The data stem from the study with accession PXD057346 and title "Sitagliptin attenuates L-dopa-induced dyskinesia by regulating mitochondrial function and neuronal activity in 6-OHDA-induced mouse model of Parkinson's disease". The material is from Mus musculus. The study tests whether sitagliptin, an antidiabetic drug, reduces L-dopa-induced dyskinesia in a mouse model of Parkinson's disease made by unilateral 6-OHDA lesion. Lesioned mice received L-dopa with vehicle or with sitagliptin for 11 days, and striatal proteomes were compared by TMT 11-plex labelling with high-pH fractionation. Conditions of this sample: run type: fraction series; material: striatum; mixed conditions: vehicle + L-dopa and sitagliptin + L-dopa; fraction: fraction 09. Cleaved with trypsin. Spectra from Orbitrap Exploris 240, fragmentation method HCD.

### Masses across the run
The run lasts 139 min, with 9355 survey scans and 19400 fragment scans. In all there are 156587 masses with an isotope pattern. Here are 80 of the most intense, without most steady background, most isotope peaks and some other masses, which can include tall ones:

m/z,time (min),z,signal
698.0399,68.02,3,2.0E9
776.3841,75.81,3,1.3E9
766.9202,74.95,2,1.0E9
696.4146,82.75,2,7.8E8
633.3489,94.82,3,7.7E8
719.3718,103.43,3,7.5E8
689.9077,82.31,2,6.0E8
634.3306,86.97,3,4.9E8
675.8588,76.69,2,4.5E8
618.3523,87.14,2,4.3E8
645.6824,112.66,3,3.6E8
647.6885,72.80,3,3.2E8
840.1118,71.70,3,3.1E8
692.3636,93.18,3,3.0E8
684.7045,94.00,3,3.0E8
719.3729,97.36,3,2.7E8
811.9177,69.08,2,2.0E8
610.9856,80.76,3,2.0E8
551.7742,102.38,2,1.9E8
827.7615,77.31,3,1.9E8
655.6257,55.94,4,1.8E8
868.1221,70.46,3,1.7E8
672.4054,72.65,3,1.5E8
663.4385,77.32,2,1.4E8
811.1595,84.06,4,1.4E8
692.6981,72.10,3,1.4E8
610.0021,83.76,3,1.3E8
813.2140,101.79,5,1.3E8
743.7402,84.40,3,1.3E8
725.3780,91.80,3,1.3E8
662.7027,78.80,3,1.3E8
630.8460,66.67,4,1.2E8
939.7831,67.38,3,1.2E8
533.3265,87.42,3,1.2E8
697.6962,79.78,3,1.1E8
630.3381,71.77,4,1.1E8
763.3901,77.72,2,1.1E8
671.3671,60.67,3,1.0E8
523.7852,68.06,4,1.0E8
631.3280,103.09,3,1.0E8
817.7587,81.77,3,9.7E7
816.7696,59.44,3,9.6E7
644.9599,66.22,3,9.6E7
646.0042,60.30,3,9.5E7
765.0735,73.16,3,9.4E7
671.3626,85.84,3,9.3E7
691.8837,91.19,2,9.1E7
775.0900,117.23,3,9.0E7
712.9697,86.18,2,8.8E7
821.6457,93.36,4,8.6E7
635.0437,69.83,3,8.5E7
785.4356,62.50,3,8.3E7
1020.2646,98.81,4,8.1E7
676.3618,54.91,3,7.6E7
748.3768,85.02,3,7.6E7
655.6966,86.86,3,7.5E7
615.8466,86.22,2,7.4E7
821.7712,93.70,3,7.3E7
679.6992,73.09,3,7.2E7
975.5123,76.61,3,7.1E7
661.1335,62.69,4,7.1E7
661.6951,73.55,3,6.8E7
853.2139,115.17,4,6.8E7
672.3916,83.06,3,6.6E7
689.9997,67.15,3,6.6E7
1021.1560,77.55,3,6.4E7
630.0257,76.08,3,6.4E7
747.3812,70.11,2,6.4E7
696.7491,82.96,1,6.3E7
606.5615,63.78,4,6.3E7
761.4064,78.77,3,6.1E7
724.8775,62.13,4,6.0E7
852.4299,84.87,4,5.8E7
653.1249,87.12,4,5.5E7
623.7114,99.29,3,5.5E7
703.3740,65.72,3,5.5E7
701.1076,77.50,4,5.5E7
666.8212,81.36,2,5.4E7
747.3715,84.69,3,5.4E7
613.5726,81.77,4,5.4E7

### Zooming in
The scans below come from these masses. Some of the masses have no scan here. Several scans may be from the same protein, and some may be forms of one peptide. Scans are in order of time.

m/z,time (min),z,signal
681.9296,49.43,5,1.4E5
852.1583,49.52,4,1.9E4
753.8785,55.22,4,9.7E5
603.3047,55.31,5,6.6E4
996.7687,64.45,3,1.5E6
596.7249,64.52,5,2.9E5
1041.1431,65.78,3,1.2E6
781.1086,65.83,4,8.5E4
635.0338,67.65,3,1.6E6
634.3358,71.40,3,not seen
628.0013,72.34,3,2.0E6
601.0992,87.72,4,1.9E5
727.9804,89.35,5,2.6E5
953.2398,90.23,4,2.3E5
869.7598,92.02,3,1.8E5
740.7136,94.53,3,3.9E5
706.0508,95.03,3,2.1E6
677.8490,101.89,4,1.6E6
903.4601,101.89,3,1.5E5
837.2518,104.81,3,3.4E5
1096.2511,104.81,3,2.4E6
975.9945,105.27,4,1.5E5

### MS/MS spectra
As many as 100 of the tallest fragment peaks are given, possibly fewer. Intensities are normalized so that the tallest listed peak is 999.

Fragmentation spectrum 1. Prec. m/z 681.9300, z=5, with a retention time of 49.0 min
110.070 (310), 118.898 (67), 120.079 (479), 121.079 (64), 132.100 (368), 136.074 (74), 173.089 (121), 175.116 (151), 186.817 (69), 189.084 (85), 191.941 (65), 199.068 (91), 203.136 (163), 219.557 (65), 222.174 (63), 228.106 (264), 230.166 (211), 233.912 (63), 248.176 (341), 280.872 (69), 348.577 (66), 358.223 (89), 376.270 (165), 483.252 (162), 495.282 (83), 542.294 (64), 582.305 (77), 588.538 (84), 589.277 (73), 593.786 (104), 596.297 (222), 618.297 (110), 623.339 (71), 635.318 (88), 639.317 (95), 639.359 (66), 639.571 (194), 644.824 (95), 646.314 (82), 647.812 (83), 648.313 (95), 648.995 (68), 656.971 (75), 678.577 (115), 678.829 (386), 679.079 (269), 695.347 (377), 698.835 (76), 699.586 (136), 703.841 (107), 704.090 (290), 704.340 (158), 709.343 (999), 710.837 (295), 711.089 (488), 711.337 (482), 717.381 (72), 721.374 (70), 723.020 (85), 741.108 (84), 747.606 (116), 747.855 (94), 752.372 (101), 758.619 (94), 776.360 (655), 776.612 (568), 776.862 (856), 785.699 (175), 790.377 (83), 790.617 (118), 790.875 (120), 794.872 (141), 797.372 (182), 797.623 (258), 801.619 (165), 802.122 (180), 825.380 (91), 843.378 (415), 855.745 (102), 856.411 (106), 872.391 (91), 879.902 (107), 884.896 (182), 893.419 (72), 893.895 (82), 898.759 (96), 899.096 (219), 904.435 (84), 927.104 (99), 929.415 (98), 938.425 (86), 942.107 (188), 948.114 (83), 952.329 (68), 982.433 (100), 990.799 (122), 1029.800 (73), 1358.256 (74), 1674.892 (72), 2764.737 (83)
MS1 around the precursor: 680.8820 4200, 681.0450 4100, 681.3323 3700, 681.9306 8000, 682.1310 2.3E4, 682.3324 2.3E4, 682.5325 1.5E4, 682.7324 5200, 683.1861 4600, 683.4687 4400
Shortlist: {"[+229.1629]-QHQEGRPEPEPRGEERTEPLEEFDTAL": "90%"}
Protein: PH domain leucine-rich repeat-containing protein phosphatase 2 (Phlpp2, Q8BXA7)
Peak identities:
* 110.070 = immonium H
* 120.079 = immonium F
* 132.100 = y1
* 203.136 = y2
* 230.166 = intact tag
* 358.223 = b1
* 483.252 = b6++
* 495.282 = b2
* 596.297 = b8++
* 623.339 = b3
* 644.824 = b9++
* 709.343 = b10++
* 710.837 = y12++
* 711.337 = y12++ iso1
* 752.372 = b4
* 904.435 = b21+++

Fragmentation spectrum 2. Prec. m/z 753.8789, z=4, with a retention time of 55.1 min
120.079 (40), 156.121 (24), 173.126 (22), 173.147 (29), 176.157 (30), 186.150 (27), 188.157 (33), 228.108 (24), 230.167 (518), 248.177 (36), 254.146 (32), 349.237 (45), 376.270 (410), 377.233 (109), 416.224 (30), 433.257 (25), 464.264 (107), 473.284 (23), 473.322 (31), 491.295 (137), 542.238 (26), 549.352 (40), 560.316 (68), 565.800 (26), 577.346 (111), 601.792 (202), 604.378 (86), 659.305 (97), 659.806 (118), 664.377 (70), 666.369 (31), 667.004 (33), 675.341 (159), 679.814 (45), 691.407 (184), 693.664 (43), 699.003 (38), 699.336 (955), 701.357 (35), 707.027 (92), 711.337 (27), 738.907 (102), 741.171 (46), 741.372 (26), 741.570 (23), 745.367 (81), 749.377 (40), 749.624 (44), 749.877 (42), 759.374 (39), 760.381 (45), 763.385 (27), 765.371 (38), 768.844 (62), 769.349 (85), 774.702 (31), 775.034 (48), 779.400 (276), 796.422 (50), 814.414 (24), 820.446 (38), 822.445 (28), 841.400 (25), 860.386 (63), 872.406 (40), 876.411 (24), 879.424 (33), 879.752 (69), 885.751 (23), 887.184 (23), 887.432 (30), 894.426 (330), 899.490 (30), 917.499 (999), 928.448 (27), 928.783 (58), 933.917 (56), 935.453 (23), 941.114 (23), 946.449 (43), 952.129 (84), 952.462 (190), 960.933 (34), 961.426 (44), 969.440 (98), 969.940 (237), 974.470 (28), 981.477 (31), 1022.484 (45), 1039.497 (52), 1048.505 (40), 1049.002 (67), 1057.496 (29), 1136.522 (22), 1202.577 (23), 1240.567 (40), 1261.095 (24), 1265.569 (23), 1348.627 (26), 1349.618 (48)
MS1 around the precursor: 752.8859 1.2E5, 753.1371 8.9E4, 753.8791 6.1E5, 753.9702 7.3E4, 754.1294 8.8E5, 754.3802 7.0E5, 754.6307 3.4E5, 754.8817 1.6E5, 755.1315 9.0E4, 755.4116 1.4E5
Shortlist: {"[+229.1629]-FSLSDDQNERDSK[+229.1629]DPESLDK[+229.1629]": "99%"}
Protein: Microtubule-associated protein (Map4, A0A0G2JFH2)
Peak identities:
* 120.079 = immonium F
* 230.167 = intact tag
* 349.237 = a1
* 376.270 = y1
* 377.233 = b1
* 464.264 = b2
* 473.284 = y2-H2O
* 491.295 = y2
* 542.238 = internal-PESLD
* 549.352 = a3
* 560.316 = internal-DSK[+229.1629]
* 577.346 = b3
* 604.378 = y3
* 664.377 = b4
* 675.341 = internal-DSK[+229.1629]D
* 691.407 = y4
* 699.336 = b14+++
* 707.027 = y14+++
* 711.337 = b10++
* 738.907 = y9++
* 745.367 = y15+++
* 749.377 = parent-H2O++++
* 749.624 = parent-NH3++++
* 749.877 = parent-NH3++++ iso1
* 768.844 = b11++
* 769.349 = b11++ iso1
* 774.702 = b16+++
* 775.034 = b16+++ iso1
* 779.400 = b5
* 796.422 = y10++
* 820.446 = y5
* 841.400 = b18+++
* 876.411 = b6-H2O
* 879.424 = y19+++
* 879.752 = b19+++
* 894.426 = b6
* 899.490 = y6-H2O
* 917.499 = y6
* 1022.484 = b7
* 1039.497 = b14-H2O++
* 1048.505 = b14++
* 1049.002 = b14++ iso1
* 1136.522 = b8
* 1265.569 = b9

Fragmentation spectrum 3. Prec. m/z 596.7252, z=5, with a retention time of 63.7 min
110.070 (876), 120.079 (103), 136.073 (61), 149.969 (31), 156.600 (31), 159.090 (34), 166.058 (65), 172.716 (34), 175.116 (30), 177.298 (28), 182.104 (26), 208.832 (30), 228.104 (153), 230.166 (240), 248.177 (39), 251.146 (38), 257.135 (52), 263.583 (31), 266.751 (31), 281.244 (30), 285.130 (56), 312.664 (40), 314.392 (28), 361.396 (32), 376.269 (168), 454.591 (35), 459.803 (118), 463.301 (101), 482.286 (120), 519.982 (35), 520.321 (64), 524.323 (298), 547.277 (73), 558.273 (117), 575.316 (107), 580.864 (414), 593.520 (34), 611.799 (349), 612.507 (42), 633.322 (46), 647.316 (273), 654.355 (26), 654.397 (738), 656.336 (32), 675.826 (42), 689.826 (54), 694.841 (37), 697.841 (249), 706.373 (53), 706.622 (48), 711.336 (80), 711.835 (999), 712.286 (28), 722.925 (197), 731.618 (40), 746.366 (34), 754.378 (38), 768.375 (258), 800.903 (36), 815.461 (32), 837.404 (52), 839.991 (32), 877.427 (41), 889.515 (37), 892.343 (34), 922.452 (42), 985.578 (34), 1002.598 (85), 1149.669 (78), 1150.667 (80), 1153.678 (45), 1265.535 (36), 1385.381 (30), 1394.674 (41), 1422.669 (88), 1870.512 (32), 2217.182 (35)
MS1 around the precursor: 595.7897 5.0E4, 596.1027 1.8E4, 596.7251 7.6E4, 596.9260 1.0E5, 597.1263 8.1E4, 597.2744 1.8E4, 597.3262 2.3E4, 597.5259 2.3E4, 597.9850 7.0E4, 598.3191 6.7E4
Shortlist: {"[+229.1629]-TYRGMTPGEAEIHFLENAK[+229.1629]K[+229.1629]": "99%"}
Protein: Erythrocyte membrane protein band 4.1 like 1 (Epb41l1, E9PV14)
Peak identities:
* 110.070 = immonium H
* 120.079 = immonium F
* 136.073 = immonium Y
* 230.166 = intact tag
* 251.146 = internal-IH
* 257.135 = internal-HF-CO
* 285.130 = internal-HF
* 376.269 = y1
* 459.803 = y4++
* 482.286 = y8+++
* 519.982 = y9+++
* 520.321 = y9+++ iso1
* 524.323 = y5++
* 547.277 = b8++
* 558.273 = b13+++
* 580.864 = y6++
* 611.799 = b9++
* 647.316 = b10++
* 654.397 = y7++
* 711.835 = b11++
* 722.925 = y8++
* 768.375 = b12++
* 922.452 = b6-NH3
* 1394.674 = a11
* 1422.669 = b11

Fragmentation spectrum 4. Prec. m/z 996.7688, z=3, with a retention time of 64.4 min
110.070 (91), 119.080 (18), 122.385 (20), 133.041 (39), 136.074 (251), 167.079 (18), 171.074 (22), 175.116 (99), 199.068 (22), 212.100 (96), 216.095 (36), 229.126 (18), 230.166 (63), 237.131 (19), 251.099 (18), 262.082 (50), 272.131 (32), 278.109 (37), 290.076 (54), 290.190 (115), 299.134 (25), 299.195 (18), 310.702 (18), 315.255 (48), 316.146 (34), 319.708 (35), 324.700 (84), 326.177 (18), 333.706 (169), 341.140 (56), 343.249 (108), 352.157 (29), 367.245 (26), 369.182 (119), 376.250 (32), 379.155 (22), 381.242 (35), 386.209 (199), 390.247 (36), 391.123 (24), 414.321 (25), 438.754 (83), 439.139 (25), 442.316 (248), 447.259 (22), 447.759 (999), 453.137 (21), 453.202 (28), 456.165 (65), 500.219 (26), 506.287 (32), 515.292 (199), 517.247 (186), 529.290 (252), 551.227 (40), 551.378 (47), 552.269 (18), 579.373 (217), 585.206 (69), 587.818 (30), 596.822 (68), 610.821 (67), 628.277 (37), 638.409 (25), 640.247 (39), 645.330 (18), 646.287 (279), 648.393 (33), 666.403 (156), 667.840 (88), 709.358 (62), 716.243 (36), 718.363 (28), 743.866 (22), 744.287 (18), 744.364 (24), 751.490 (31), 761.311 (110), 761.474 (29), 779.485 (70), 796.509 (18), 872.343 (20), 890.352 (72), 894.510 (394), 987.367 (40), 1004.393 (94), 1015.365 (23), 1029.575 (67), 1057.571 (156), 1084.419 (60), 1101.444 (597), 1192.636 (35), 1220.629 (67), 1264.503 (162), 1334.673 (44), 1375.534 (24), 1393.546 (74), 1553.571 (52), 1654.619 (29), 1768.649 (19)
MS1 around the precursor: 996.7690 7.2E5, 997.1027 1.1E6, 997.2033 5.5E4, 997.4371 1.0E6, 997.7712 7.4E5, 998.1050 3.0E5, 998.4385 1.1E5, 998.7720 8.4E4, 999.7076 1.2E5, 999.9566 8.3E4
Shortlist: {"[+229.1629]-IVHSLDYYNTC[+57.0215]EYPNEDEMPNR": "99%"}
Protein: Serrate RNA effector molecule homolog (Srrt, Q99MR6)
Peak identities:
* 110.070 = immonium H
* 133.041 = immonium C(cam)
* 136.074 = immonium Y
* 175.116 = y1
* 212.100 = internal-PN
* 216.095 = internal-NT
* 230.166 = intact tag
* 237.131 = internal-VH
* 262.082 = internal-TC[+57.0215]
* 272.131 = y2-NH3
* 278.109 = internal-YN
* 290.076 = internal-C[+57.0215]E
* 290.190 = b3++
* 315.255 = a1
* 316.146 = internal-SLD
* 324.700 = b4-H2O++
* 333.706 = b4++
* 341.140 = internal-PNE
* 343.249 = b1
* 369.182 = y3-NH3
* 379.155 = internal-YNT
* 381.242 = b5-H2O++
* 386.209 = y3
* 390.247 = b5++
* 391.123 = internal-TC[+57.0215]E
* 414.321 = a2
* 438.754 = b6-H2O++
* 442.316 = b2
* 447.759 = b6++
* 453.137 = internal-C[+57.0215]EY
* 453.202 = internal-HSLD
* 456.165 = internal-PNED
* 500.219 = y4-NH3
* 517.247 = y4
* 529.290 = b7++
* 551.227 = y9++
* 551.378 = a3
* 579.373 = b3
* 585.206 = internal-PNEDE
* 610.821 = b8++
* 628.277 = y5-H2O
* 638.409 = a4
* 646.287 = y5
* 648.393 = b4-H2O
* 666.403 = b4
* 667.840 = b9++
* 709.358 = b10-H2O++
* 716.243 = internal-PNEDEM
* 718.363 = b10++
* 744.287 = y6-NH3
* 751.490 = a5
* 761.311 = y6
* 761.474 = b5-H2O
* 779.485 = b5
* 872.343 = y7-H2O
* 890.352 = y7
* 894.510 = b6
* 987.367 = y8-NH3
* 1004.393 = y8
* 1029.575 = a7
* 1057.571 = b7
* 1084.419 = y9-NH3
* 1101.444 = y9
* 1192.636 = a8
* 1220.629 = b8
* 1264.503 = y10
* 1334.673 = b9
* 1375.534 = y11-H2O
* 1393.546 = y11
* 1553.571 = y12
* 1654.619 = y13
* 1768.649 = y14

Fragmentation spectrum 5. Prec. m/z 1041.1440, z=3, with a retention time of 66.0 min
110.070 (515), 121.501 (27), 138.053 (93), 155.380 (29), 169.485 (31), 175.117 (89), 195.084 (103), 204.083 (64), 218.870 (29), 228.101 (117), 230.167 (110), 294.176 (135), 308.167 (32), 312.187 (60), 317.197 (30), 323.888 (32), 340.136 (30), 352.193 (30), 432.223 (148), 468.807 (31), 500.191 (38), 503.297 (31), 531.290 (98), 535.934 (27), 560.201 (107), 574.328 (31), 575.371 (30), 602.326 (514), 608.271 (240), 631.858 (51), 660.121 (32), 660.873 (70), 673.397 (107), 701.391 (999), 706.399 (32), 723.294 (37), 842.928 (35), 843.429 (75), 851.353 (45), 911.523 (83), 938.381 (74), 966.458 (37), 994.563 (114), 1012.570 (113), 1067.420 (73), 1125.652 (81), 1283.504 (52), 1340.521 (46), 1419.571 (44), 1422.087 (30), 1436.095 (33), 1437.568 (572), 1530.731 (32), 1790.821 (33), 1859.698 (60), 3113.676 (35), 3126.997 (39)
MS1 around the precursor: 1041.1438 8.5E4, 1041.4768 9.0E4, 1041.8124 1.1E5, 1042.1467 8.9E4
Shortlist: {"[+229.1629]-SDVAVPLTLHGYSDPGSEESGADC[+57.0215]SVSR": "99%"}
Protein: MAP6 domain-containing protein 1 (Map6d1, Q14BB9)
Peak identities:
* 110.070 = immonium H
* 175.117 = y1
* 195.084 = internal-HG
* 230.167 = intact tag
* 294.176 = internal-PLT-H2O
* 308.167 = internal-LHG
* 312.187 = internal-PLT
* 317.197 = b1
* 352.193 = internal-TLH
* 432.223 = b2
* 500.191 = internal-PGSEE
* 503.297 = a3
* 531.290 = b3
* 574.328 = a4
* 602.326 = b4
* 608.271 = y5
* 631.858 = b10++
* 673.397 = a5
* 701.391 = b5
* 723.294 = y6
* 842.928 = b14++
* 851.353 = y8
* 911.523 = b7
* 938.381 = y9
* 994.563 = b8-H2O
* 1012.570 = b8
* 1067.420 = y10
* 1125.652 = b9
* 1283.504 = y12
* 1340.521 = y13
* 1437.568 = y14
* 1859.698 = y18

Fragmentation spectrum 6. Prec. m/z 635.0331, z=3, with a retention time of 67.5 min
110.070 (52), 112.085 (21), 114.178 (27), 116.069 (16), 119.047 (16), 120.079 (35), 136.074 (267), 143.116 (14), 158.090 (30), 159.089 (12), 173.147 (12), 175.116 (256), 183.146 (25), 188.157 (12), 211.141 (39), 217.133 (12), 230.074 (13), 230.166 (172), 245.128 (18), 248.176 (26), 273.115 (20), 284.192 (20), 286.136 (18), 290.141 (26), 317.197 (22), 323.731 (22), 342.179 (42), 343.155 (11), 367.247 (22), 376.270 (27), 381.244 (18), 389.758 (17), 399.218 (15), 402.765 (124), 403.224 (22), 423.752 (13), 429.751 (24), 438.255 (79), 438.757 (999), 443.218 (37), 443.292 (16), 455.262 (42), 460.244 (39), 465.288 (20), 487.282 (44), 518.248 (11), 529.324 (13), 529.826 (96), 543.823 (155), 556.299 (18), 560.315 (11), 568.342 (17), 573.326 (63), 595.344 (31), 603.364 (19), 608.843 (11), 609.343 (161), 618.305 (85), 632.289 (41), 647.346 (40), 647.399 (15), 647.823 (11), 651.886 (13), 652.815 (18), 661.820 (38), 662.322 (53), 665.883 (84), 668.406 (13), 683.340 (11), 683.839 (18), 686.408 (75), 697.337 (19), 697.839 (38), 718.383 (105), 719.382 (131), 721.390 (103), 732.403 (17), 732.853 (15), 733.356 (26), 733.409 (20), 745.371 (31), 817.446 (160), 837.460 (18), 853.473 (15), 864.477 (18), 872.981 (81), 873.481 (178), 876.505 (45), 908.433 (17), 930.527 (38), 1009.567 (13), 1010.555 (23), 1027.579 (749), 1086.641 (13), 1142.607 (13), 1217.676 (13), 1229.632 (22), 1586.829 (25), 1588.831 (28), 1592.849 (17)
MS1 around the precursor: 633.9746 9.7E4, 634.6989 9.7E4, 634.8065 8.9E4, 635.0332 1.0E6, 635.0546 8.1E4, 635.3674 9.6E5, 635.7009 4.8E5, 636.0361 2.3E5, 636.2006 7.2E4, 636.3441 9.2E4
Shortlist: {"[+229.1629]-SK[+229.1629]SDPIMLLRER": "90%"}
Protein: Pyruvate dehydrogenase E1 component subunit alpha, testis-specific form, mitochondrial (Pdha2, P35487)
Peak identities:
* 112.085 = immonium R-NH3
* 158.090 = y1-NH3
* 175.116 = y1
* 230.166 = intact tag
* 317.197 = b1
* 342.179 = internal-PIM
* 381.244 = b3++
* 429.751 = b4-H2O++
* 438.757 = b4++
* 455.262 = internal-PIML
* 487.282 = b5++
* 543.823 = b6++
* 560.315 = internal-K[+229.1629]SD
* 568.342 = internal-PIMLL
* 609.343 = b7++
* 665.883 = b8++
* 668.406 = y5-H2O
* 876.505 = b4
* 1086.641 = b6
* 1217.676 = b7

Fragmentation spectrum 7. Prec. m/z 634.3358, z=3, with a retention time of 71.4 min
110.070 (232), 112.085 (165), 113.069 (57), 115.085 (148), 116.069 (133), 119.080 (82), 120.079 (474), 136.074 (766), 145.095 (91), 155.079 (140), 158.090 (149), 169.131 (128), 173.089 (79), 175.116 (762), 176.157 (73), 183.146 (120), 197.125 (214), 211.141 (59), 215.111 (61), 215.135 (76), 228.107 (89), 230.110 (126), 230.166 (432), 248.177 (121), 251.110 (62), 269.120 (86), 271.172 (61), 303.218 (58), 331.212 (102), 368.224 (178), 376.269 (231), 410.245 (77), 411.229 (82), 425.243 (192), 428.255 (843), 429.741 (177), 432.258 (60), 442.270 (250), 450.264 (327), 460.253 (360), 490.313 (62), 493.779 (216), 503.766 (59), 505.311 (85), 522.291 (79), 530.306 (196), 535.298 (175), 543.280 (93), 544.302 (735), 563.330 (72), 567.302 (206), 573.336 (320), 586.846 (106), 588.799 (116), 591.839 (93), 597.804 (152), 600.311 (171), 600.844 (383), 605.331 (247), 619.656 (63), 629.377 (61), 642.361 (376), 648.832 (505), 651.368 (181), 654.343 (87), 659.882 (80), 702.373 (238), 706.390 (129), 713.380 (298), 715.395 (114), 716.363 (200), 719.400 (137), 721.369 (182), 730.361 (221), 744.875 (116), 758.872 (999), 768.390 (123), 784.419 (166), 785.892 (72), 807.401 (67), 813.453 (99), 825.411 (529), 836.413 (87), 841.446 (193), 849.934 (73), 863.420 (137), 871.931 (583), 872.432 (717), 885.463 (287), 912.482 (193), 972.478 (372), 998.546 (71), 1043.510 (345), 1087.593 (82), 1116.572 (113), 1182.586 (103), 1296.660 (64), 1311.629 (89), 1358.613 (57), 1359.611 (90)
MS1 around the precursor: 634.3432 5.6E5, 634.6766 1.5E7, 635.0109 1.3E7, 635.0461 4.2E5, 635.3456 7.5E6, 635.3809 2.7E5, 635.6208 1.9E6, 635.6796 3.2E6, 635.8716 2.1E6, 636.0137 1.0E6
Shortlist: {"[+229.1629]-TELERAFGYYGPLR": "99%"}
Protein: Serine/arginine-rich splicing factor 3 (Srsf3, P84104)
Peak identities:
* 112.085 = immonium R-NH3
* 120.079 = immonium F
* 136.074 = immonium Y
* 155.079 = internal-GP
* 158.090 = y1-NH3
* 175.116 = y1
* 183.146 = internal-PL-CO
* 211.141 = internal-PL
* 230.166 = intact tag
* 271.172 = y2-NH3
* 303.218 = a1
* 331.212 = b1
* 368.224 = y3-NH3
* 425.243 = y4-NH3
* 429.741 = b5++
* 432.258 = a2
* 442.270 = y4
* 460.253 = b2
* 567.302 = b8++
* 573.336 = b3
* 600.311 = y10++
* 605.331 = y5
* 648.832 = b9++
* 702.373 = b4
* 721.369 = y12++
* 730.361 = b10++
* 758.872 = b11++
* 768.390 = y6
* 785.892 = y13++
* 807.401 = b12++
* 825.411 = y7
* 841.446 = b5-NH3
* 912.482 = b6-NH3
* 972.478 = y8
* 1043.510 = y9
* 1116.572 = b8-NH3
* 1182.586 = y10-NH3
* 1296.660 = b9
* 1311.629 = y11-NH3

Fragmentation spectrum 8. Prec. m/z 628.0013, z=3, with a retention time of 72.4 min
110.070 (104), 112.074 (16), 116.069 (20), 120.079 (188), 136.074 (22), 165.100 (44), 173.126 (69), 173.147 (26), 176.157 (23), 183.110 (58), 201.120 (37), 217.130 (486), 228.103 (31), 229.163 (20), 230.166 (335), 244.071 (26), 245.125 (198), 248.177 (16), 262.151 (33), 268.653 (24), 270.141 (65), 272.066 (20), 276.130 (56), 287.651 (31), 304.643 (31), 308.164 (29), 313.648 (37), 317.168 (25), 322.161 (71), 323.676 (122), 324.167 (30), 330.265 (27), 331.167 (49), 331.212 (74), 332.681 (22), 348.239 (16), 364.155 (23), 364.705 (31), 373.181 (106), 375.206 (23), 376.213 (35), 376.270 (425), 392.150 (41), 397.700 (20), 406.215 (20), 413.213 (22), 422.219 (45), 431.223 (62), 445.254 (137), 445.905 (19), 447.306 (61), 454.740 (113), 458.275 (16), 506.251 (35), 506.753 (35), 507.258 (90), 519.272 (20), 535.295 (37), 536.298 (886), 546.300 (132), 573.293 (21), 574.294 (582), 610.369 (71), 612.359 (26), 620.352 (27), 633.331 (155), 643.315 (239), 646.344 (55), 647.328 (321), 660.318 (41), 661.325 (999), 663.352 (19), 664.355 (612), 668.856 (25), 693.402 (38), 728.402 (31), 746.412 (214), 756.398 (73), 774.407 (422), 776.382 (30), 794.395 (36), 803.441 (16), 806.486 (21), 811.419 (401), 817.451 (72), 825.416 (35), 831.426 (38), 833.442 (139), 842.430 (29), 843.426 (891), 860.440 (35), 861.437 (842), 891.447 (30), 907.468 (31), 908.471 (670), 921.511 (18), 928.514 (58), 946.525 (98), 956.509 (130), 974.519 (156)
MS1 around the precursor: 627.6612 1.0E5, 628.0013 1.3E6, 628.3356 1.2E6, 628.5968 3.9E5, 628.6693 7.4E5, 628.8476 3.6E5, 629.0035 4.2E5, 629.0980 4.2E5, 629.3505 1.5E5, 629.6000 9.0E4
Shortlist: {"[+229.1629]-TNESISLPFQC[+57.0215]K[+229.1629]": "99%"}
Protein: GRB2-associated and regulator of MAPK protein (Garem1, Q3UFT3)
Peak identities:
* 120.079 = immonium F
* 173.126 = internal-SI-CO
* 183.110 = internal-SI-H2O
* 201.120 = internal-SI
* 217.130 = internal-PF-CO
* 230.166 = intact tag
* 245.125 = internal-PF
* 268.653 = y2++
* 276.130 = internal-FQ
* 324.167 = y3-NH3++
* 331.212 = b1
* 332.681 = y3++
* 373.181 = internal-PFQ
* 376.270 = y1
* 397.700 = y4-NH3++
* 406.215 = y4++
* 445.254 = b2
* 454.740 = y5++
* 519.272 = y2-NH3
* 536.298 = y2
* 546.300 = a3
* 574.294 = b3
* 633.331 = a4
* 643.315 = b4-H2O
* 646.344 = y9-NH3++
* 647.328 = y3-NH3
* 661.325 = b4
* 664.355 = y3
* 746.412 = a5
* 756.398 = b5-H2O
* 774.407 = b5
* 794.395 = y4-NH3
* 811.419 = y4
* 833.442 = a6
* 843.426 = b6-H2O
* 861.437 = b6
* 891.447 = y5-NH3
* 908.471 = y5
* 946.525 = a7
* 956.509 = b7-H2O
* 974.519 = b7

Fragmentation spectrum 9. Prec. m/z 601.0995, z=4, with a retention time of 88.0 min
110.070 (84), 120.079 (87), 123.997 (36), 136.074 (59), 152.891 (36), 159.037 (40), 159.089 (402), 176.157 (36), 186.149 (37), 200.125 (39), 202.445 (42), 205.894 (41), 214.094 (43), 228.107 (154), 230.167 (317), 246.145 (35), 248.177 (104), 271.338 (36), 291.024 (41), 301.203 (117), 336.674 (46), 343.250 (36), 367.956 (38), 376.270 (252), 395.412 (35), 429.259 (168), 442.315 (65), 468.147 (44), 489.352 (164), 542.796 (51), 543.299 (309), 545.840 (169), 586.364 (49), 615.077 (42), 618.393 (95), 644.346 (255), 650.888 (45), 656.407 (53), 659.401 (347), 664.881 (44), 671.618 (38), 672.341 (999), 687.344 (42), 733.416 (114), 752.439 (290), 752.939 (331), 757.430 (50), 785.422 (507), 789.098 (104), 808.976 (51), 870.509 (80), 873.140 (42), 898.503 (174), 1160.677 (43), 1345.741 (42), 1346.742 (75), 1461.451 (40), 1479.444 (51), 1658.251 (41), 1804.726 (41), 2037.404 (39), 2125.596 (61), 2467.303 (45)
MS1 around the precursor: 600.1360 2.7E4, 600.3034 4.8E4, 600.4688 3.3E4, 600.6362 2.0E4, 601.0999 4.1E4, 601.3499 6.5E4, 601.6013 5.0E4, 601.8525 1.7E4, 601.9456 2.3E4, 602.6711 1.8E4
Shortlist: {"[+229.1629]-AQNELIWNIK[+229.1629]DELK[+229.1629]": "99%"}
Protein: Poly [ADP-ribose] polymerase 1 (Parp1, P11103)
Peak identities:
* 159.089 = immonium W
* 230.167 = intact tag
* 301.203 = b1
* 376.270 = y1
* 429.259 = b2
* 489.352 = y2
* 543.299 = b3
* 545.840 = y5++
* 586.364 = internal-IK[+229.1629]D
* 618.393 = y3
* 644.346 = a4
* 650.888 = y7-NH3++
* 659.401 = y7++
* 672.341 = b4
* 733.416 = y4
* 752.439 = y8++
* 752.939 = y8++ iso1
* 757.430 = a5
* 785.422 = b5
* 808.976 = y9++
* 870.509 = a6
* 898.503 = b6

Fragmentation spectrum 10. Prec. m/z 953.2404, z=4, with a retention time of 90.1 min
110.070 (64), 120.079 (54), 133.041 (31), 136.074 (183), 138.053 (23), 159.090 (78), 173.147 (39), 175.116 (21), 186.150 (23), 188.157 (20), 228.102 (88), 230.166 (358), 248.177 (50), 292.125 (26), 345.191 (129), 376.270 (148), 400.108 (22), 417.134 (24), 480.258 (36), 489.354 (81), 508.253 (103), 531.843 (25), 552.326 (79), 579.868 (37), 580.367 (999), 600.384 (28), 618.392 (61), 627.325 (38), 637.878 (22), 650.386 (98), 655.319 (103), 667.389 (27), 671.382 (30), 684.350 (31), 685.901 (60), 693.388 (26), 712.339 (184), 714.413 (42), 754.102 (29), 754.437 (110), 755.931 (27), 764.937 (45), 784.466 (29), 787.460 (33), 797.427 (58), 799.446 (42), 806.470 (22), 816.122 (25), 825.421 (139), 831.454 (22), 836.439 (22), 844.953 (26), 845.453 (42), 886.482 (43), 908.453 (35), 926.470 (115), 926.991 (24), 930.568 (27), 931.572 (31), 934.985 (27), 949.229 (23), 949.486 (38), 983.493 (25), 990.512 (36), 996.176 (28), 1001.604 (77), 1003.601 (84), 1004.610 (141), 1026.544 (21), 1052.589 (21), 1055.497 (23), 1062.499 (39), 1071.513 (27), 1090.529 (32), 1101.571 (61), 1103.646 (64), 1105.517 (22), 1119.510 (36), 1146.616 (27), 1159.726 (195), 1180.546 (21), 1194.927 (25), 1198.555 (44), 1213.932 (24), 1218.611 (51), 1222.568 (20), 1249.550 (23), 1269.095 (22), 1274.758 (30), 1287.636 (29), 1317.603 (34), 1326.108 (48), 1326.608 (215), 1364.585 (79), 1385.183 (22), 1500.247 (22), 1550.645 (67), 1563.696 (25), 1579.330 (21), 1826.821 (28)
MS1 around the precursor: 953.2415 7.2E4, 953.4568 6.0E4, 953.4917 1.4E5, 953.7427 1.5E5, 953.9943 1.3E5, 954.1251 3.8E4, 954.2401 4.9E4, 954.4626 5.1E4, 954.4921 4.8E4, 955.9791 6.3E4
Shortlist: {"[+229.1629]-DYFGLTYC[+57.0215]DADSQK[+229.1629]NWLDPSK[+229.1629]EIK[+229.1629]": "99%"}
Protein: Erythrocyte membrane protein band 4.1 like 1 (Epb41l1, E9PV14)
Peak identities:
* 120.079 = immonium F
* 133.041 = immonium C(cam)
* 136.074 = immonium Y
* 159.090 = immonium W
* 230.166 = intact tag
* 345.191 = b1
* 376.270 = y1
* 480.258 = a2
* 489.354 = y2
* 508.253 = b2
* 531.843 = y5++
* 580.367 = y6++
* 600.384 = y3-H2O
* 618.392 = y3
* 627.325 = a3
* 637.878 = y7++
* 655.319 = b3
* 671.382 = internal-PSK[+229.1629]E
* 684.350 = a4
* 685.901 = y8-NH3++
* 712.339 = b4
* 754.102 = y13+++
* 784.466 = internal-PSK[+229.1629]EI
* 787.460 = y9++
* 797.427 = a5
* 816.122 = y15+++
* 825.421 = b5
* 908.453 = b6-H2O
* 926.470 = b6
* 1071.513 = b7-H2O
* 1101.571 = y22+++
* 1159.726 = y6
* 1249.550 = b8
* 1274.758 = y7
* 1317.603 = b18-NH3++
* 1326.108 = b18++
* 1364.585 = b9
* 1550.645 = b11

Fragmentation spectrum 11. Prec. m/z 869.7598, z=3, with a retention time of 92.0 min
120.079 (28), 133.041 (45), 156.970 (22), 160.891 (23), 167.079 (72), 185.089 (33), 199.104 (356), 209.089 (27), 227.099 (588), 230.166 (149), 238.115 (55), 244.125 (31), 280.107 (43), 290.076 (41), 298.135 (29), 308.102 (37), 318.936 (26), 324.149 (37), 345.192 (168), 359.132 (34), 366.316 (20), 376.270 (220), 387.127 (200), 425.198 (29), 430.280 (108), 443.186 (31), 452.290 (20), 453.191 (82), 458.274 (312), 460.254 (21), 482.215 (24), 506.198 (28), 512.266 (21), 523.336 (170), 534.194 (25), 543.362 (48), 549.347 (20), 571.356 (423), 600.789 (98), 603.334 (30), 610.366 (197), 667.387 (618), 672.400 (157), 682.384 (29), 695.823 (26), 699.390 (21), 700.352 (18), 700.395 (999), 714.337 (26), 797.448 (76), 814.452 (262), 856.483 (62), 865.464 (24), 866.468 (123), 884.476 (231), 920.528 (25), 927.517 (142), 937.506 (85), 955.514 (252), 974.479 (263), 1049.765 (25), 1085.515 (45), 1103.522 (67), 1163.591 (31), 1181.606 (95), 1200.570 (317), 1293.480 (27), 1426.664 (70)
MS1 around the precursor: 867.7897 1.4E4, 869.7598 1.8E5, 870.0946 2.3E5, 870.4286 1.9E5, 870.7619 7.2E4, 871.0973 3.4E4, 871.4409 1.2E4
Shortlist: {"[+229.1629]-DILEPSAPEPEPEC[+57.0215]FGSFK[+229.1629]": "99%"}
Protein: Gasdermin-D (Gsdmd, Q9D8T2)
Peak identities:
* 120.079 = immonium F
* 133.041 = immonium C(cam)
* 167.079 = internal-PS-H2O
* 185.089 = internal-PS
* 199.104 = internal-EP-CO
* 209.089 = internal-EP-H2O
* 227.099 = internal-EP
* 230.166 = intact tag
* 280.107 = internal-C[+57.0215]F-CO
* 290.076 = internal-EC[+57.0215]
* 298.135 = internal-APE
* 308.102 = internal-C[+57.0215]F
* 324.149 = internal-PEP
* 345.192 = b1
* 376.270 = y1
* 387.127 = internal-PEC[+57.0215]
* 430.280 = a2
* 453.191 = internal-PEPE
* 458.274 = b2
* 482.215 = internal-PSAPE
* 523.336 = y2
* 534.194 = internal-PEC[+57.0215]F
* 543.362 = a3
* 571.356 = b3
* 600.789 = y8++
* 610.366 = y3
* 667.387 = y4
* 672.400 = a4
* 682.384 = b4-H2O
* 700.395 = b4
* 797.448 = b5
* 814.452 = y5
* 856.483 = a6
* 866.468 = b6-H2O
* 884.476 = b6
* 927.517 = a7
* 937.506 = b7-H2O
* 955.514 = b7
* 974.479 = y6
* 1085.515 = y7-H2O
* 1103.522 = y7
* 1163.591 = b9-H2O
* 1181.606 = b9
* 1200.570 = y8
* 1426.664 = y10

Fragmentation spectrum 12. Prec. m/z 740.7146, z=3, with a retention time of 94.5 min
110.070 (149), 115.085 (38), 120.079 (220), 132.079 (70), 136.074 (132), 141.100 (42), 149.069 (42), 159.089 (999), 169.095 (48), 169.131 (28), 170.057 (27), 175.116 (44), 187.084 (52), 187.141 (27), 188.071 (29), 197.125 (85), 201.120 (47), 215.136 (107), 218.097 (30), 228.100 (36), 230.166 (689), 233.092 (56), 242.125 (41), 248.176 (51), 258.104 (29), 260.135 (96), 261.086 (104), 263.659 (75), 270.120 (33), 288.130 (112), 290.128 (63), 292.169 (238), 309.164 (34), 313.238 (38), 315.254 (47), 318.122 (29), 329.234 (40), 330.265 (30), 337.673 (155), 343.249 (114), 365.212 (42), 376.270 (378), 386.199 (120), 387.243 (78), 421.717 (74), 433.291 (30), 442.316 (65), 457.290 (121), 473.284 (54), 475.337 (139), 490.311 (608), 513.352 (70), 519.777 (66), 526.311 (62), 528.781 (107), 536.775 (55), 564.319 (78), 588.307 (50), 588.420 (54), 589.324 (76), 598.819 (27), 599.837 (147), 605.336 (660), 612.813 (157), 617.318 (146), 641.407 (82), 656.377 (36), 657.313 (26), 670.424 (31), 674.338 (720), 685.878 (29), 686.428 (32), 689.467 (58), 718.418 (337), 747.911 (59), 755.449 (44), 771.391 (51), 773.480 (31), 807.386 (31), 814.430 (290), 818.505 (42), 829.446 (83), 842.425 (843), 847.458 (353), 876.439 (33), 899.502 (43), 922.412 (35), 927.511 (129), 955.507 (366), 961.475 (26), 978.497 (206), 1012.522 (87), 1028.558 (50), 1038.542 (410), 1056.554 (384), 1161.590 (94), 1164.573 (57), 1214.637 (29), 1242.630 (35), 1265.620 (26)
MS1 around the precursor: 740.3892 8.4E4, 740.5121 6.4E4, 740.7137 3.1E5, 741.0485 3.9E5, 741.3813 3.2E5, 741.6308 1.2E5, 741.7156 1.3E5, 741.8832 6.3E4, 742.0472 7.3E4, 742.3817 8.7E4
Shortlist: {"[+229.1629]-INC[+57.0215]GPALTWMEIDNK[+229.1629]": "99%"}
Protein: Rho GTPase-activating protein 32 (Arhgap32, Q811P8)
Peak identities:
* 141.100 = internal-PA-CO
* 159.089 = immonium W
* 169.095 = internal-PA
* 187.141 = internal-LT-CO
* 197.125 = internal-LT-H2O
* 215.136 = internal-LT
* 230.166 = intact tag
* 233.092 = internal-ME-CO
* 260.135 = internal-TW-CO
* 261.086 = internal-ME
* 270.120 = internal-TW-H2O
* 288.130 = internal-TW
* 290.128 = internal-WM-CO
* 315.254 = a1
* 318.122 = internal-WM
* 343.249 = b1
* 376.270 = y1
* 457.290 = b2
* 473.284 = y2-NH3
* 490.311 = y2
* 588.307 = y3-NH3
* 589.324 = a3
* 605.336 = y3
* 617.318 = b3
* 657.313 = b4-NH3
* 674.338 = b4
* 718.418 = y4
* 771.391 = b5
* 814.430 = a6
* 829.446 = y5-H2O
* 842.425 = b6
* 847.458 = y5
* 927.511 = a7
* 955.507 = b7
* 961.475 = y6-NH3
* 978.497 = y6
* 1028.558 = a8
* 1038.542 = b8-H2O
* 1056.554 = b8
* 1164.573 = y7
* 1214.637 = a9
* 1242.630 = b9
* 1265.620 = y8

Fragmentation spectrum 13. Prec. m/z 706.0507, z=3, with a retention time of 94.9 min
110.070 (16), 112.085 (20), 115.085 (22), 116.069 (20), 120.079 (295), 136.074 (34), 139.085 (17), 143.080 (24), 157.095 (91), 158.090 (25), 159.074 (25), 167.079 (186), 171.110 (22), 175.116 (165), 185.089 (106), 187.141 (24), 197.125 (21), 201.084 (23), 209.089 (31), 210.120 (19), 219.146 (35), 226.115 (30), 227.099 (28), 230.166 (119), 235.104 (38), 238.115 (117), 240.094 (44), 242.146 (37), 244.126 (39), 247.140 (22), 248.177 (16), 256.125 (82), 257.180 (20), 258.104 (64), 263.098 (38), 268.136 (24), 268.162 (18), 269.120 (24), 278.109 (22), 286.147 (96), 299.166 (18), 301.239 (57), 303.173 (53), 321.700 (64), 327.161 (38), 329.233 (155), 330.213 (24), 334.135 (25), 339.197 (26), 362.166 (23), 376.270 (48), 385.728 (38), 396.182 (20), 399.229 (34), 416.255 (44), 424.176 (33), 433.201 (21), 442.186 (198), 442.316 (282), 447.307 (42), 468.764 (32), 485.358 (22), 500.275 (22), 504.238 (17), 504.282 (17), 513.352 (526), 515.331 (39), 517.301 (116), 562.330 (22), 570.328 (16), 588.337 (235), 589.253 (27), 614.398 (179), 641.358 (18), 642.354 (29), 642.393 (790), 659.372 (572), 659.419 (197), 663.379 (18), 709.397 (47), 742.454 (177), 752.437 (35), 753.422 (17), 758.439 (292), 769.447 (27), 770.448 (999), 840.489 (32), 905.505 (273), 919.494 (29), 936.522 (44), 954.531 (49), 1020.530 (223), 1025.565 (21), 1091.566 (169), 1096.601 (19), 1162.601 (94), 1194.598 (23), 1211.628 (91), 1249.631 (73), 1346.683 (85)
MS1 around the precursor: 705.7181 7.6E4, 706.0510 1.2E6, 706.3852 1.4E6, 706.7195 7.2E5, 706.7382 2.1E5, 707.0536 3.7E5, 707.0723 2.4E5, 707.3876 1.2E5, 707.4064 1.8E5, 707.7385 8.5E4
Shortlist: {"[+229.1629]-VLAEQPSAADFVAATLQR": "99%"}
Protein: Rho GTPase-activating protein 32 (Arhgap32, Q811P8)
Peak identities:
* 112.085 = immonium R-NH3
* 115.085 = internal-AA-CO
* 120.079 = immonium F
* 143.080 = internal-AA
* 157.095 = internal-PS-CO
* 158.090 = y1-NH3
* 159.074 = internal-SA
* 167.079 = internal-PS-H2O
* 171.110 = internal-VA
* 175.116 = y1
* 185.089 = internal-PS
* 201.084 = internal-AE
* 219.146 = internal-FV-CO
* 226.115 = internal-QP
* 230.166 = intact tag
* 235.104 = internal-DF-CO
* 238.115 = internal-PSA-H2O
* 240.094 = internal-EQ-H2O
* 242.146 = internal-LQ
* 244.126 = internal-AAT
* 247.140 = internal-FV
* 256.125 = internal-PSA
* 258.104 = internal-EQ
* 263.098 = internal-DF
* 286.147 = y2-NH3
* 301.239 = a1
* 303.173 = y2
* 327.161 = internal-PSAA
* 329.233 = b1
* 334.135 = internal-ADF
* 362.166 = internal-DFV
* 399.229 = y3-NH3
* 416.255 = y3
* 433.201 = internal-ADFV
* 442.186 = internal-EQPS
* 442.316 = b2
* 485.358 = a3
* 500.275 = y4-NH3
* 513.352 = b3
* 517.301 = y4
* 570.328 = y5-H2O
* 588.337 = y5
* 589.253 = internal-PSAADF
* 641.358 = y6-H2O
* 642.393 = b4
* 659.372 = y6
* 742.454 = a5
* 752.437 = b5-H2O
* 753.422 = b5-NH3
* 758.439 = y7
* 770.448 = b5
* 905.505 = y8
* 936.522 = b7-H2O
* 954.531 = b7
* 1020.530 = y9
* 1025.565 = b8
* 1091.566 = y10
* 1096.601 = b9
* 1162.601 = y11
* 1194.598 = b10-NH3
* 1211.628 = b10
* 1249.631 = y12
* 1346.683 = y13
Likely interfering peptide: [+229.1629]-ALTVPELTQQVFDAK[+229.1629]/3 at m/z 706.74, with y1 376.270, y2 447.307, b3 515.331, y3 562.330, b4 614.398, y4 709.397, b6 840.489

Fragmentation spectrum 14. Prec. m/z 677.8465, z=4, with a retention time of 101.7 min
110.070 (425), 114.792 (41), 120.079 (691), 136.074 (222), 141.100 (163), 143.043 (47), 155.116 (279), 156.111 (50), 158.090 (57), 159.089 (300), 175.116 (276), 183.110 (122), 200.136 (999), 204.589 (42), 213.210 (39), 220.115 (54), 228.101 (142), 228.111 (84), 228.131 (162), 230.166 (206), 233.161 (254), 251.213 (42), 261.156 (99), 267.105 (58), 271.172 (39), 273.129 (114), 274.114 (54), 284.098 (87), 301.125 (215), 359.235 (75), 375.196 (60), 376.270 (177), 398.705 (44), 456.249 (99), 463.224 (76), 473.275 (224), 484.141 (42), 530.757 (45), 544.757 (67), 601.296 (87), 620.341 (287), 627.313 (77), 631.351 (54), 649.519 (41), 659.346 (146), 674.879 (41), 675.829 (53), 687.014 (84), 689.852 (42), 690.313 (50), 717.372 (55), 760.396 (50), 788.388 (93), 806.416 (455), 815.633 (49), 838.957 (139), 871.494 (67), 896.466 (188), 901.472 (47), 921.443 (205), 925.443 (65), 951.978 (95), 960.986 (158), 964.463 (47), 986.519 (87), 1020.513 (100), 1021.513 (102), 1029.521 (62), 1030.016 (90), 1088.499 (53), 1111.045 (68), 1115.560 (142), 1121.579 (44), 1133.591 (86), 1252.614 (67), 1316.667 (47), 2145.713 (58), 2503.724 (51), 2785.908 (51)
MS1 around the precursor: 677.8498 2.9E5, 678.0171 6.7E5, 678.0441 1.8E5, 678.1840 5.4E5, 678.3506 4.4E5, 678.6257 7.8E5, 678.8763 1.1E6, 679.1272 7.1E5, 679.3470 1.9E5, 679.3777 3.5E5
Shortlist: {"NIFIYHEDGK[+229.1629]EIVDWFNALR": "99%"}
Protein: ArfGAP with dual PH domains 1 (Adap1, E9PY16)
Peak identities:
* 110.070 = immonium H
* 120.079 = immonium F
* 136.074 = immonium Y
* 158.090 = y1-NH3
* 159.089 = immonium W
* 175.116 = y1
* 200.136 = a2
* 228.131 = b2
* 230.166 = intact tag
* 233.161 = internal-IF-CO
* 261.156 = internal-IF
* 267.105 = internal-HE
* 271.172 = y2-NH3
* 273.129 = internal-YH-CO
* 301.125 = internal-YH
* 359.235 = y3
* 375.196 = b3
* 456.249 = y4-NH3
* 473.275 = y4
* 620.341 = y5
* 659.346 = internal-EDGK[+229.1629]
* 760.396 = a6
* 788.388 = b6
* 806.416 = y6
* 838.957 = y12++
* 896.466 = y13++
* 921.443 = y7
* 951.978 = b14++
* 960.986 = y14++
* 1020.513 = y8
* 1021.513 = y8 iso1
* 1029.521 = y15++
* 1030.016 = y15++ iso1
* 1111.045 = y16++
* 1133.591 = y9

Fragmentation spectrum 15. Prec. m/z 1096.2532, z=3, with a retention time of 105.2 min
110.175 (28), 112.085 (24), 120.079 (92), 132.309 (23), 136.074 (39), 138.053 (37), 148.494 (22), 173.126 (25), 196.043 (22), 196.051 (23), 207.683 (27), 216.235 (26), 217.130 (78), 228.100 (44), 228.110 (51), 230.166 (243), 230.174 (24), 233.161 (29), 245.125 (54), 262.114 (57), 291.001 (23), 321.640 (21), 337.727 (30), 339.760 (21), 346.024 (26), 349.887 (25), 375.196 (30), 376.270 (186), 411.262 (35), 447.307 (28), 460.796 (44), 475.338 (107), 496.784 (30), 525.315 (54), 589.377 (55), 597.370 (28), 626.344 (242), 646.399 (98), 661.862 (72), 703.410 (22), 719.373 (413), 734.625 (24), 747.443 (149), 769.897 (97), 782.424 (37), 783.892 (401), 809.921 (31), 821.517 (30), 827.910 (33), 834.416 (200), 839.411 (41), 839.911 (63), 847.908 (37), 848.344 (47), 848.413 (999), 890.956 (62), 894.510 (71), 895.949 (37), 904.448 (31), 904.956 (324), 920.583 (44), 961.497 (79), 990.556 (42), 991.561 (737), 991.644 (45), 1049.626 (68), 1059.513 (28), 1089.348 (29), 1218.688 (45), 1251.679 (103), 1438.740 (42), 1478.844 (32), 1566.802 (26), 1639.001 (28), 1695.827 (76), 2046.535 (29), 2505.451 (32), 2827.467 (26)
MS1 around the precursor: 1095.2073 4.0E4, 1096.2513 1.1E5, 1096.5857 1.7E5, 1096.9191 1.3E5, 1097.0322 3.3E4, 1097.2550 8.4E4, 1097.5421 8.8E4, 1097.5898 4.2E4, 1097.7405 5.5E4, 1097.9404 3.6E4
Shortlist: {"[+229.1629]-SK[+229.1629]FVESDADEELLFNIPFTGNVK[+229.1629]": "99%"}
Protein: PITH domain-containing protein 1 (Pithd1, Q8BWR2)
Peak identities:
* 120.079 = immonium F
* 217.130 = internal-PF-CO
* 230.166 = intact tag
* 245.125 = internal-PF
* 262.114 = internal-FN
* 337.727 = b2++
* 375.196 = internal-LFN
* 376.270 = y1
* 411.262 = b3++
* 460.796 = b4++
* 475.338 = y2
* 525.315 = b5++
* 589.377 = y3
* 626.344 = b7++
* 646.399 = y4
* 661.862 = b8++
* 719.373 = b9++
* 747.443 = y5
* 783.892 = b10++
* 821.517 = b3
* 839.411 = b11-H2O++
* 839.911 = b11-H2O++ iso1
* 848.413 = b11++
* 894.510 = y6
* 895.949 = b12-H2O++
* 904.956 = b12++
* 920.583 = b4
* 961.497 = b13++
* 991.561 = y7
* 1049.626 = b5
* 1218.688 = y9
* 1251.679 = b7
* 1478.844 = y11
* 1695.827 = b11

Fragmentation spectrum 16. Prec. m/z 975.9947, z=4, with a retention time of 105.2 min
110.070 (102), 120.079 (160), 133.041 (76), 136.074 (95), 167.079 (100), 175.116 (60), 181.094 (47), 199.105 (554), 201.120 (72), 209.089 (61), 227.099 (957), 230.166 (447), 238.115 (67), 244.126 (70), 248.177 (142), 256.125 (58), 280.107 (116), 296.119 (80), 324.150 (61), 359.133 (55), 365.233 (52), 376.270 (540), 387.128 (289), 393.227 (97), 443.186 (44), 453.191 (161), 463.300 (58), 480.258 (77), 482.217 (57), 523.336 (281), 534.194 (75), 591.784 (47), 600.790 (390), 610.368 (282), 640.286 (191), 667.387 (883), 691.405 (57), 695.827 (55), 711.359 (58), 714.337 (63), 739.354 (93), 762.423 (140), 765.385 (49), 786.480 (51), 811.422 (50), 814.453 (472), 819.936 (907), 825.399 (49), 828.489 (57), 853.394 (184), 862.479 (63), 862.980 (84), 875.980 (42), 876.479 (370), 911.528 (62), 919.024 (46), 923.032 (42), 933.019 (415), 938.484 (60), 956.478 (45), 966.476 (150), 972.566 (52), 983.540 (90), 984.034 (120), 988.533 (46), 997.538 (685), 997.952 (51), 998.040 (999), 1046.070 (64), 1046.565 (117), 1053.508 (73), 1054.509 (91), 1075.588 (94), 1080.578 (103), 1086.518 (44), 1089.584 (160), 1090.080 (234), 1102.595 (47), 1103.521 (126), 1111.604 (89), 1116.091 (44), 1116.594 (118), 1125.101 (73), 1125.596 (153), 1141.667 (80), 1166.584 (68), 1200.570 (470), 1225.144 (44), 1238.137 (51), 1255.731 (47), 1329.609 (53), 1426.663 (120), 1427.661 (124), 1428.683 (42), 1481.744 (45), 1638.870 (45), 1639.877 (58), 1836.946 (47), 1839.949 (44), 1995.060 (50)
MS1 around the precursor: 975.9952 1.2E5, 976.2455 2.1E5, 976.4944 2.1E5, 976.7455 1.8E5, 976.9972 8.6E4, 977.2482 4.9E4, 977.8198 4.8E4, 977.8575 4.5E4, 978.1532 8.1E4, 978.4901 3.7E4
Relative to scan 11, this peptide measures about 1293.69 Da heavier. Shared peaks include scan 11's y2, y3, y4, y5, y7, y8, y8++ and y10. Moved by the same mass: scan 11's b1 to 1638.870 (b10 here).
Shortlist: {"[+229.1629]-YSC[+57.0215]VNLSIK[+229.1629]DILEPSAPEPEPEC[+57.0215]FGSFK[+229.1629]": "99%"}
Protein: Gasdermin-D (Gsdmd, Q9D8T2)
Peak identities:
* 120.079 = immonium F
* 133.041 = immonium C(cam)
* 136.074 = immonium Y
* 199.105 = internal-EP-CO
* 201.120 = internal-LS
* 209.089 = internal-EP-H2O
* 227.099 = internal-EP
* 230.166 = intact tag
* 238.115 = internal-PSA-H2O
* 256.125 = internal-PSA
* 324.150 = internal-PEP
* 365.233 = a1
* 376.270 = y1
* 387.128 = internal-PEC[+57.0215]
* 393.227 = b1
* 453.191 = internal-PEPE
* 480.258 = b2
* 482.217 = internal-PSAPE
* 523.336 = y2
* 534.194 = internal-PEC[+57.0215]F
* 591.784 = y8-H2O++
* 600.790 = y8++
* 610.368 = y3
* 640.286 = b3
* 667.387 = y4
* 711.359 = a4
* 739.354 = b4
* 762.423 = b9++
* 811.422 = b10-NH3++
* 814.453 = y5
* 819.936 = b10++
* 825.399 = a5
* 853.394 = b5
* 876.479 = b11++
* 933.019 = b12++
* 938.484 = a6
* 956.478 = y6-H2O
* 966.476 = b6
* 988.533 = b13-H2O++
* 997.538 = b13++
* 998.040 = b13++ iso1
* 1046.070 = b14++
* 1046.565 = b14++ iso1
* 1053.508 = b7
* 1054.509 = b7 iso1
* 1080.578 = b15-H2O++
* 1089.584 = b15++
* 1090.080 = b15++ iso1
* 1103.521 = y7
* 1116.091 = b16-H2O++
* 1116.594 = b16-NH3++
* 1125.101 = b16++
* 1125.596 = b16++ iso1
* 1166.584 = b8
* 1200.570 = y8
* 1238.137 = b18++
* 1329.609 = y9
* 1426.663 = y10
* 1427.661 = y10 iso1
* 1638.870 = b10
* 1639.877 = b10 iso1

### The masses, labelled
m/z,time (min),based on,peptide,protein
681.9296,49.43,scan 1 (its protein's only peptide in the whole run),[+229.1629]-QHQEGRPEPEPRGEERTEPLEEFDTAL,Phlpp2 (rests on one peptide)
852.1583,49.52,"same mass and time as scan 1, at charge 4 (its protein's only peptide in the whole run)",[+229.1629]-QHQEGRPEPEPRGEERTEPLEEFDTAL,Phlpp2 (rests on one peptide)
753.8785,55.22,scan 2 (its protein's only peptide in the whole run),[+229.1629]-FSLSDDQNERDSK[+229.1629]DPESLDK[+229.1629],Map4 (rests on one peptide)
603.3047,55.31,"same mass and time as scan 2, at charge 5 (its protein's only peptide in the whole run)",[+229.1629]-FSLSDDQNERDSK[+229.1629]DPESLDK[+229.1629],Map4 (rests on one peptide)
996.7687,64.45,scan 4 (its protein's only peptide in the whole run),[+229.1629]-IVHSLDYYNTC[+57.0215]EYPNEDEMPNR,Srrt (rests on one peptide)
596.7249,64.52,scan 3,[+229.1629]-TYRGMTPGEAEIHFLENAK[+229.1629]K[+229.1629],Epb41l1
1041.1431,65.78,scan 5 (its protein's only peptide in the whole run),[+229.1629]-SDVAVPLTLHGYSDPGSEESGADC[+57.0215]SVSR,Map6d1 (rests on one peptide)
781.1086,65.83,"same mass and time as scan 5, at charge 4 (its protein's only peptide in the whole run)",[+229.1629]-SDVAVPLTLHGYSDPGSEESGADC[+57.0215]SVSR,Map6d1 (rests on one peptide)
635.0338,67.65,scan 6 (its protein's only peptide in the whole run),[+229.1629]-SK[+229.1629]SDPIMLLRER,Pdha2 (rests on one peptide)
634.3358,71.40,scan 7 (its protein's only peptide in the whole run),[+229.1629]-TELERAFGYYGPLR,Srsf3 (rests on one peptide)
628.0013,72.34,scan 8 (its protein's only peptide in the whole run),[+229.1629]-TNESISLPFQC[+57.0215]K[+229.1629],Garem1 (rests on one peptide)
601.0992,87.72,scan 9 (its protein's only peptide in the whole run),[+229.1629]-AQNELIWNIK[+229.1629]DELK[+229.1629],Parp1 (rests on one peptide)
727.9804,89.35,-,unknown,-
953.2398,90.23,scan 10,[+229.1629]-DYFGLTYC[+57.0215]DADSQK[+229.1629]NWLDPSK[+229.1629]EIK[+229.1629],Epb41l1
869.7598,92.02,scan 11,[+229.1629]-DILEPSAPEPEPEC[+57.0215]FGSFK[+229.1629],Gsdmd
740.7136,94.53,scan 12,[+229.1629]-INC[+57.0215]GPALTWMEIDNK[+229.1629],Arhgap32
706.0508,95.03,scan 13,[+229.1629]-VLAEQPSAADFVAATLQR,Arhgap32
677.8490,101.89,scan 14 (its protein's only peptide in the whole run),NIFIYHEDGK[+229.1629]EIVDWFNALR,Adap1 (rests on one peptide)
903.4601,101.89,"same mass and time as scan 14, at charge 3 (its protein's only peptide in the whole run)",NIFIYHEDGK[+229.1629]EIVDWFNALR,Adap1 (rests on one peptide)
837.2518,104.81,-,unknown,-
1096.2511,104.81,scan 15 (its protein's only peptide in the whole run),[+229.1629]-SK[+229.1629]FVESDADEELLFNIPFTGNVK[+229.1629],Pithd1 (rests on one peptide)
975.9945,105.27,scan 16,[+229.1629]-YSC[+57.0215]VNLSIK[+229.1629]DILEPSAPEPEPEC[+57.0215]FGSFK[+229.1629],Gsdmd

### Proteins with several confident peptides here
- Scans 3 and 10: 2 peptides of Erythrocyte membrane protein band 4.1 like 1 (Epb41l1, E9PV14). These scans cover residues 136-159 and 260-279 of its 1556 residues.
- Scans 11 and 16: 2 peptides of Gasdermin-D (Gsdmd, Q9D8T2). These scans cover residues 55-82 of its 487 residues.
- Scans 12 and 13: 2 peptides of Rho GTPase-activating protein 32 (Arhgap32, Q811P8). These scans cover residues 230-244 and 1285-1302 of its 2089 residues.